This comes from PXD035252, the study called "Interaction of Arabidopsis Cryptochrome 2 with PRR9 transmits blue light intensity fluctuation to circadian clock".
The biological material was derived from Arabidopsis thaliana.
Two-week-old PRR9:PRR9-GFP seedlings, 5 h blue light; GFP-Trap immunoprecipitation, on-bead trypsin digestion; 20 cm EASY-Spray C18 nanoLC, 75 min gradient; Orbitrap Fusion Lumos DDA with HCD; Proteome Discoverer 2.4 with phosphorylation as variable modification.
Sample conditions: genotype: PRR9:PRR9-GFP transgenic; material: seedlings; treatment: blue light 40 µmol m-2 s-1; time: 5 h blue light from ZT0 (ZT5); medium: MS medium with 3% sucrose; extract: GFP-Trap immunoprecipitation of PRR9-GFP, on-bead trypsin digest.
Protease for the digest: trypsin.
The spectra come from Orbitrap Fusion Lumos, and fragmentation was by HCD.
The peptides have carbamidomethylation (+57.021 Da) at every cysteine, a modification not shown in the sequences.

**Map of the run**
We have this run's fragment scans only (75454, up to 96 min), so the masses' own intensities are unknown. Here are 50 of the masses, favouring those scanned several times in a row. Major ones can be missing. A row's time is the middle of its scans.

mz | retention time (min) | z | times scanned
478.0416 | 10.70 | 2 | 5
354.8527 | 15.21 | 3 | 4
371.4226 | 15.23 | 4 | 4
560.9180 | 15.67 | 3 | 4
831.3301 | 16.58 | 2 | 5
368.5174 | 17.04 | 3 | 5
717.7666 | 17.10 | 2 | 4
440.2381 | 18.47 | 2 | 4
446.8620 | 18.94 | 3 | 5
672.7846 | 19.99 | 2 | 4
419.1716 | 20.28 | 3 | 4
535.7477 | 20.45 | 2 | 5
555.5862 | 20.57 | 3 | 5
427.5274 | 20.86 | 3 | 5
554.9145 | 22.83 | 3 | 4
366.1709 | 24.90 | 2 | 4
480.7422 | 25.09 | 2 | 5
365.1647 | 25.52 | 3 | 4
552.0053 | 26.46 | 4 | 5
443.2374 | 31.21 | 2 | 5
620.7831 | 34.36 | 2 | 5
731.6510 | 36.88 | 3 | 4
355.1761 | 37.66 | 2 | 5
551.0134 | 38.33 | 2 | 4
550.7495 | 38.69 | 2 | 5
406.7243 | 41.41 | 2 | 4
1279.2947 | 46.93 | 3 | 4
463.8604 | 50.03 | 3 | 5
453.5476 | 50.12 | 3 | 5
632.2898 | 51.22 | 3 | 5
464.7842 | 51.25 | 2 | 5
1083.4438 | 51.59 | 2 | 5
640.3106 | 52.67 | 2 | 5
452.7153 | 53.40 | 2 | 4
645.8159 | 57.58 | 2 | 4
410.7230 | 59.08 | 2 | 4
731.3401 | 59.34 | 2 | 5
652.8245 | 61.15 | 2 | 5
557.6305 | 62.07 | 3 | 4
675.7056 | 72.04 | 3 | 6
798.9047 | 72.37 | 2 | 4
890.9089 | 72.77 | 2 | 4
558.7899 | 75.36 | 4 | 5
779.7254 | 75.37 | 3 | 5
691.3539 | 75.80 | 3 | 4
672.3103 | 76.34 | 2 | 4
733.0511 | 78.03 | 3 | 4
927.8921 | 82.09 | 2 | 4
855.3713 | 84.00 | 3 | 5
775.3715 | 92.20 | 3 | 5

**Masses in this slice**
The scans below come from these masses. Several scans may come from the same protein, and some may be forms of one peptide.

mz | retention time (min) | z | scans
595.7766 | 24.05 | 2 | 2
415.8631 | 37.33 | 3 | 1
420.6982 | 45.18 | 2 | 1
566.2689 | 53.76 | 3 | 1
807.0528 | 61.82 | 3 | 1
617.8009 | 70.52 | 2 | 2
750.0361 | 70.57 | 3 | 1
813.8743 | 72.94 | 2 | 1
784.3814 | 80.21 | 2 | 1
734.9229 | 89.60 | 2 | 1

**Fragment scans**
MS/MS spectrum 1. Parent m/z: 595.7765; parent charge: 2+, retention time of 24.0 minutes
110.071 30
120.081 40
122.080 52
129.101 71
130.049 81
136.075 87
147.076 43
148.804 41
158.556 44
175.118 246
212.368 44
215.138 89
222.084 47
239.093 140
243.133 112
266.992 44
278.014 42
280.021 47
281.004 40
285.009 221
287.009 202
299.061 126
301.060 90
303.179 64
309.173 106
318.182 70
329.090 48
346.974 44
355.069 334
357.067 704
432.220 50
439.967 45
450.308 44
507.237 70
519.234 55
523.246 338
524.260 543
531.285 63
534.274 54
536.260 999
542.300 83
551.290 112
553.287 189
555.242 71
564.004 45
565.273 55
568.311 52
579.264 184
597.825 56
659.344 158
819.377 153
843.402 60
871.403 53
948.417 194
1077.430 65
ID: IEECGAVEQR
P(correct): 0.99
From: Disease resistance protein RLM3 (RLM3, Q9FT77)
Peak identities: 175.118 y1, 215.138 a2, 243.133 b2, 303.179 y2, 432.220 y3, 531.285 y4, 659.344 y6, 819.377 y7, 948.417 y8

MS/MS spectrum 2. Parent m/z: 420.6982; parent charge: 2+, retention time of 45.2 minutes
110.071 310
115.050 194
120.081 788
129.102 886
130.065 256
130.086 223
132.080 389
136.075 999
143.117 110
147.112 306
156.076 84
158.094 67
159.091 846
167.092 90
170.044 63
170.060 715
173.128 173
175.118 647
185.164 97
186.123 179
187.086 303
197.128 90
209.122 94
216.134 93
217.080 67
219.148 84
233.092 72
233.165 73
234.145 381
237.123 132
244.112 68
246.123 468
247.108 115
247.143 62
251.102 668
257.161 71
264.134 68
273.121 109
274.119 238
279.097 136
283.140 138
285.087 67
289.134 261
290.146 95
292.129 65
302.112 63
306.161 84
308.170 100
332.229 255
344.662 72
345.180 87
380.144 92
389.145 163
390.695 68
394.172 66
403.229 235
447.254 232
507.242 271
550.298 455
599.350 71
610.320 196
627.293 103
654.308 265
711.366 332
ID: WFGSESK
P(correct): 0.95
From: Disease resistance protein RLM3 (RLM3, Q9FT77)
Peak identities: 120.081 Imm-F, 129.102 y1-H2O, 130.086 y1-NH3, 147.112 y1, 159.091 Imm-W, 216.134 y2-H2O, 234.145 y2, 274.119 int(FGS-H2O), 292.129 int(FGS), 306.161 a2, 345.180 y3-H2O, 507.242 y5, 654.308 y6

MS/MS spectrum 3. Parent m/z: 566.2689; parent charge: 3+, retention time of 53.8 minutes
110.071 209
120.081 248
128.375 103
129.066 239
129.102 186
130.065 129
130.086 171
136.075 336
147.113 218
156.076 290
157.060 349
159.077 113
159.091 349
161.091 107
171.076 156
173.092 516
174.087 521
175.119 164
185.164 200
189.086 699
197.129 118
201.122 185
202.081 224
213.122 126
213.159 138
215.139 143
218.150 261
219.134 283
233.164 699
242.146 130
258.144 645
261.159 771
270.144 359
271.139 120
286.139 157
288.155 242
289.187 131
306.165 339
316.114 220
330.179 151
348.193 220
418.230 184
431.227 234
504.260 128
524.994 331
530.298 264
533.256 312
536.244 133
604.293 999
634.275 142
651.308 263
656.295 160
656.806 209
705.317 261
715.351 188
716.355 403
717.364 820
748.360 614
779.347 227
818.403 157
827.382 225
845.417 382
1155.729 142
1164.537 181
ID: NSPPHGFNELADEAAK
P(correct): 0.99
From: Disease resistance protein RLM3 (RLM3, Q9FT77)
Peak identities: 110.071 Imm-H, 120.081 Imm-F, 129.102 y1-H2O, 130.086 y1-NH3, 147.113 y1, 174.087 a2, 201.122 y2-NH3, 202.081 b2, 218.150 y2, 271.139 a3, 289.187 y3, 316.114 int(ADE), 418.230 y4, 604.293 y6, 651.308 y12 2+, 717.364 y7, 748.360 y14 2+, 1164.537 b11

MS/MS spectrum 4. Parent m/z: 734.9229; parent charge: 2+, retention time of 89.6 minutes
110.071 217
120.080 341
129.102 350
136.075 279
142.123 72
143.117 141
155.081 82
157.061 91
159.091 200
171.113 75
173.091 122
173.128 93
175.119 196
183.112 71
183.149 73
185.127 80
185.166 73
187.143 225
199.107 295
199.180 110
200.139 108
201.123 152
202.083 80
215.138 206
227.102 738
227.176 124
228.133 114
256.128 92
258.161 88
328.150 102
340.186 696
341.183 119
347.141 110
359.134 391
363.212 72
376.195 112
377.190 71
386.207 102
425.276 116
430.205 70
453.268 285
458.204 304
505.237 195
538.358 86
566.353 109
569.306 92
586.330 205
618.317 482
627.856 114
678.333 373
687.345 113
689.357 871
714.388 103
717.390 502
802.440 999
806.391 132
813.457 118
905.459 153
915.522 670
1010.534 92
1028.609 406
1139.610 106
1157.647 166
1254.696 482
ID: ITPELLLAIENSR
P(correct): 0.99
From: Disease resistance protein RLM3 (RLM3, Q9FT77)
Peak identities: 175.119 y1, 187.143 a2, 215.138 b2, 328.150 int(TPE), 340.186 int(PEL), 376.195 y3, 453.268 int(PELL), 505.237 y4, 566.353 int(PELLL), 618.317 y5, 627.856 y11 2+, 689.357 y6, 802.440 y7, 915.522 y8, 1028.609 y9, 1157.647 y10, 1254.696 y11

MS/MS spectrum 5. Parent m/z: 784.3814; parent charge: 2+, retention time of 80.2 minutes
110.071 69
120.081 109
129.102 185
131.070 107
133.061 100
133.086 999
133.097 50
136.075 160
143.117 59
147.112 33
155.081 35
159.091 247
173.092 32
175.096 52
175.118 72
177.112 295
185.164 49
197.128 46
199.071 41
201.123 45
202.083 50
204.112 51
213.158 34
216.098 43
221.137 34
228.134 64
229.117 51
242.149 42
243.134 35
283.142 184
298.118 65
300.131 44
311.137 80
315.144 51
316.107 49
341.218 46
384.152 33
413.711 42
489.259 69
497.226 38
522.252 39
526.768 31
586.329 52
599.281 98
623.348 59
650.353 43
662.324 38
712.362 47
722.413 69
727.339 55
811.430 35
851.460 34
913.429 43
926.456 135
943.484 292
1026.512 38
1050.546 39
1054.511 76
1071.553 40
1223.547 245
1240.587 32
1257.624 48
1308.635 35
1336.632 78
ID: FYWQPTREDIVN
P(correct): 0.99
From: Ribulose bisphosphate carboxylase/oxygenase activase, chloroplastic (At1g73110, A0A5S9WTY3)
Peak identities: 120.081 Imm-F, 133.061 y1, 136.075 Imm-Y, 159.091 Imm-W, 283.142 a2, 311.137 b2, 599.281 int(PTRED), 712.362 int(PTREDI), 926.456 y8-NH3, 943.484 y8, 1054.511 y9-NH3, 1223.547 b9, 1240.587 y10-NH3, 1257.624 y10, 1308.635 a10, 1336.632 b10

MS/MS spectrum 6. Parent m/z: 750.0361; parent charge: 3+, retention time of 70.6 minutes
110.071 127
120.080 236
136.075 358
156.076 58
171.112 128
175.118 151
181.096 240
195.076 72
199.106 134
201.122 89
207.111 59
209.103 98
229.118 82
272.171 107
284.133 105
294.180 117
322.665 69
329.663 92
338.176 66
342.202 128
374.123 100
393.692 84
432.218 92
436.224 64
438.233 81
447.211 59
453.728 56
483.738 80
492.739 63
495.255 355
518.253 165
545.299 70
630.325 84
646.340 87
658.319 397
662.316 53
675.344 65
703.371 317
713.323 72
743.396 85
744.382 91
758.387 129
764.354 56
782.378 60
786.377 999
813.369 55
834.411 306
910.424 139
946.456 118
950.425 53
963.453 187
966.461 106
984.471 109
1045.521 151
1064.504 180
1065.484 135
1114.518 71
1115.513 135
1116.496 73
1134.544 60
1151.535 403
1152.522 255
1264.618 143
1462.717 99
ID: AHNIAHVYEVGFPSEELAHQ
P(correct): 0.90
From: Disease resistance protein RLM3 (RLM3, Q9FT77)
Peak identities: 110.071 Imm-H, 120.080 Imm-F, 136.075 Imm-Y, 209.103 b2, 284.133 y2, 322.665 b6 2+, 436.224 b4, 447.211 y8-NH3 2+, 453.728 b8 2+, 518.253 b9 2+, 743.396 b7, 813.369 y7, 910.424 y8, 1114.518 y10

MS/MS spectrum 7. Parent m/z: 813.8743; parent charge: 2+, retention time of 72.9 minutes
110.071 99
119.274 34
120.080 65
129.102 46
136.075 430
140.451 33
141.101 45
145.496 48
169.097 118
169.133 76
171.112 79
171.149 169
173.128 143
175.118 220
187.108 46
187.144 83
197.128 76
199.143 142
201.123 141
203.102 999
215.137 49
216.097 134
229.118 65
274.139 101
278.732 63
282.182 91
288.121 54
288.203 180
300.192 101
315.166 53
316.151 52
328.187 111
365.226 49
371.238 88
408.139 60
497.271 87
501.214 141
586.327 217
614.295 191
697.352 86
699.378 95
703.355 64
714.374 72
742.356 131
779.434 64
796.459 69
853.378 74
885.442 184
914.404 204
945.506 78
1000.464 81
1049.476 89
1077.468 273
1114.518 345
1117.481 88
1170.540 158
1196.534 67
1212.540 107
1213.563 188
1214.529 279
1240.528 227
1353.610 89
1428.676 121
ID: SFEHLQGDYYIAPS
P(correct): 0.99
From: Ribulose bisphosphate carboxylase/oxygenase activase, chloroplastic (At1g73110, A0A5S9WTY3)
Peak identities: 110.071 Imm-H, 120.080 Imm-F, 136.075 Imm-Y, 203.102 y2, 274.139 y3, 282.182 int(IAP), 501.214 b4, 614.295 b5, 742.356 b6, 914.404 b8, 1049.476 a9, 1077.468 b9, 1212.540 a10, 1240.528 b10, 1353.610 b11

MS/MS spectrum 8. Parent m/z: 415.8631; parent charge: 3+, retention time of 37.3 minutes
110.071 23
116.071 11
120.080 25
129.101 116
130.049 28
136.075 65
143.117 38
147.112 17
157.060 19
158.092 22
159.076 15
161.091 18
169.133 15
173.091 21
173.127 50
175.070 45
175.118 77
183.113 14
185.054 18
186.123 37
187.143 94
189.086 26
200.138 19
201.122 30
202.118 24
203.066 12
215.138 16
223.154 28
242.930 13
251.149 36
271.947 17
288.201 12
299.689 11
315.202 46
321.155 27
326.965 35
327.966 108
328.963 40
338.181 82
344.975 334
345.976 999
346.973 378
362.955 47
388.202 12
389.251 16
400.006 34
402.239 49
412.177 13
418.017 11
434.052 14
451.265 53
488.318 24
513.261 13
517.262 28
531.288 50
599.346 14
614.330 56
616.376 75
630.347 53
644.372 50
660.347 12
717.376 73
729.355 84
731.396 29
ID: DSEGKDYLYR
P(correct): 0.90
From: Ribulose bisphosphate carboxylase/oxygenase activase, chloroplastic (At1g73110, A0A5S9WTY3)
Peak identities: 136.075 Imm-Y, 158.092 y1-NH3, 175.070 a2, 175.118 y1, 185.054 b2-H2O, 203.066 b2, 321.155 y2-NH3, 338.181 y2, 451.265 y3, 614.330 y4, 729.355 y5
Further peaks fit a co-eluting peptide: LSLDSPAK (2+), giving 147.112 y1, 201.122 b2, 315.202 y3, 517.262 y5, 630.347 y6, 717.376 y7

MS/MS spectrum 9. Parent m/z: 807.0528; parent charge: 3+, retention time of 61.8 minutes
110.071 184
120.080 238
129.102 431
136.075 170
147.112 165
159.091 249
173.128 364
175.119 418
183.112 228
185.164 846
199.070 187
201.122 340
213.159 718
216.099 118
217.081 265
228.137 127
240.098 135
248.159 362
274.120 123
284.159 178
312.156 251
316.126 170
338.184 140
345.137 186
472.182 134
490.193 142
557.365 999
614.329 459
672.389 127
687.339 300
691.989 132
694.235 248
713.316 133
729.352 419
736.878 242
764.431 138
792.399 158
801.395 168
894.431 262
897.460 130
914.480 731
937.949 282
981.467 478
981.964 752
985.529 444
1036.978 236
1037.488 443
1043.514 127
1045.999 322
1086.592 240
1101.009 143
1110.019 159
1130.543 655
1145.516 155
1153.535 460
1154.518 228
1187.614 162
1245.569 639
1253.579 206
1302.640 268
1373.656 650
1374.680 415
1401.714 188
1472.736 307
Relative to scan 8, the neutral mass is about 1173.57 Da heavier. Shared peaks include that scan's y1, y2, y4 and y5.
ID: LSEQSSWEVKDSEGKDYLYR
P(correct): 0.99
From: Ribulose bisphosphate carboxylase/oxygenase activase, chloroplastic (At1g73110, A0A5S9WTY3)
Peak identities: 136.075 Imm-Y, 159.091 Imm-W, 173.128 a2, 175.119 y1, 183.112 b2-H2O, 199.070 int(SE-H2O), 201.122 b2, 216.099 int(QS), 217.081 int(SE), 274.120 int(SW), 312.156 b3-H2O, 316.126 int(WE), 338.184 y2, 490.193 int(SSWE), 614.329 y4, 687.339 y11 2+, 729.352 y5, 736.878 y12 2+, 792.399 y13-H2O 2+, 801.395 y13 2+, 894.431 y14 2+, 897.460 y7-NH3, 914.480 y7, 937.949 y15 2+, 981.467 y16 2+, 981.964 y16 2+ isotope, 1036.978 y17-NH3 2+, 1037.488 y17-NH3 2+ isotope, 1043.514 y8, 1101.009 y18-H2O 2+, 1110.019 y18 2+, 1130.543 y9, 1153.535 y19 2+, 1245.569 y10, 1373.656 y11, 1472.736 y12
Further peaks fit a co-eluting peptide: LVVDTTANQDPLVTK (2+), giving 147.112 y1, 213.159 b2, 248.159 y2, 557.365 y5, 672.389 y6, 985.529 y9, 1401.714 y13

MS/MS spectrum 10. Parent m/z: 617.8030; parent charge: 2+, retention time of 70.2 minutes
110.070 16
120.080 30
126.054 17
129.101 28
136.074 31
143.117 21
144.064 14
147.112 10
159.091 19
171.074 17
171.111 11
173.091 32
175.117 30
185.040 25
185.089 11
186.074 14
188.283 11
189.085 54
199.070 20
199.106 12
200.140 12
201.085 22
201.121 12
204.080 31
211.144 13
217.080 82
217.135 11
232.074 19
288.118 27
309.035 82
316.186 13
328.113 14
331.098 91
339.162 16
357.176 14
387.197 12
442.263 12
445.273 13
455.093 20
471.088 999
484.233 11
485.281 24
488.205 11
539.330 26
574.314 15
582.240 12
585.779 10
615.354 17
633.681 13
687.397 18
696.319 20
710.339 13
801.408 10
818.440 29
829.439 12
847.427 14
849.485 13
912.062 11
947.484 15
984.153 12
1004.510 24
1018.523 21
ID: SEAEMLENIAK
P(correct): 0.90
From: Disease resistance protein RLM3 (RLM3, Q9FT77)
Peak identities: 129.101 y1-H2O, 147.112 y1, 189.085 a2, 199.070 b2-H2O, 200.140 y2-H2O, 201.121 y2-NH3, 217.080 b2, 288.118 b3, 445.273 y4, 574.314 y5, 687.397 y6, 801.408 y7-NH3, 818.440 y7, 947.484 y8, 1018.523 y9

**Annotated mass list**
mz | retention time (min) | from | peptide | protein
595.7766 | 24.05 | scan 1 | IEECGAVEQR | RLM3
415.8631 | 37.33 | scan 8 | DSEGKDYLYR | Ribulose bisphosphate carboxylase/oxygenase activase, chloroplastic (A0A5S9WTY3)
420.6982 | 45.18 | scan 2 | WFGSESK | RLM3
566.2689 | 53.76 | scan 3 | NSPPHGFNELADEAAK | RLM3
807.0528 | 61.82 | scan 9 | LSEQSSWEVKDSEGKDYLYR | Ribulose bisphosphate carboxylase/oxygenase activase, chloroplastic (A0A5S9WTY3)
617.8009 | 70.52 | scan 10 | SEAEMLENIAK | RLM3
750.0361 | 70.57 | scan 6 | AHNIAHVYEVGFPSEELAHQ | RLM3
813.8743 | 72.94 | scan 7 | SFEHLQGDYYIAPS | Ribulose bisphosphate carboxylase/oxygenase activase, chloroplastic (A0A5S9WTY3)
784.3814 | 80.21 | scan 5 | FYWQPTREDIVN | Ribulose bisphosphate carboxylase/oxygenase activase, chloroplastic (A0A5S9WTY3)
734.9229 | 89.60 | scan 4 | ITPELLLAIENSR | RLM3

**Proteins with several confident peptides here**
- Scans 1, 2, 3, 4, 6 and 10: 6 peptides of Disease resistance protein RLM3 (RLM3, Q9FT77). These scans cover residues 51-63, 155-165, 268-277, 305-311, 324-343 and 353-368 of its 796 residues.
- Scans 5, 7, 8 and 9: 4 peptides of Ribulose bisphosphate carboxylase/oxygenase activase, chloroplastic (At1g73110, A0A5S9WTY3). These scans cover residues 64-83, 128-141 and 310-321 of its 432 residues.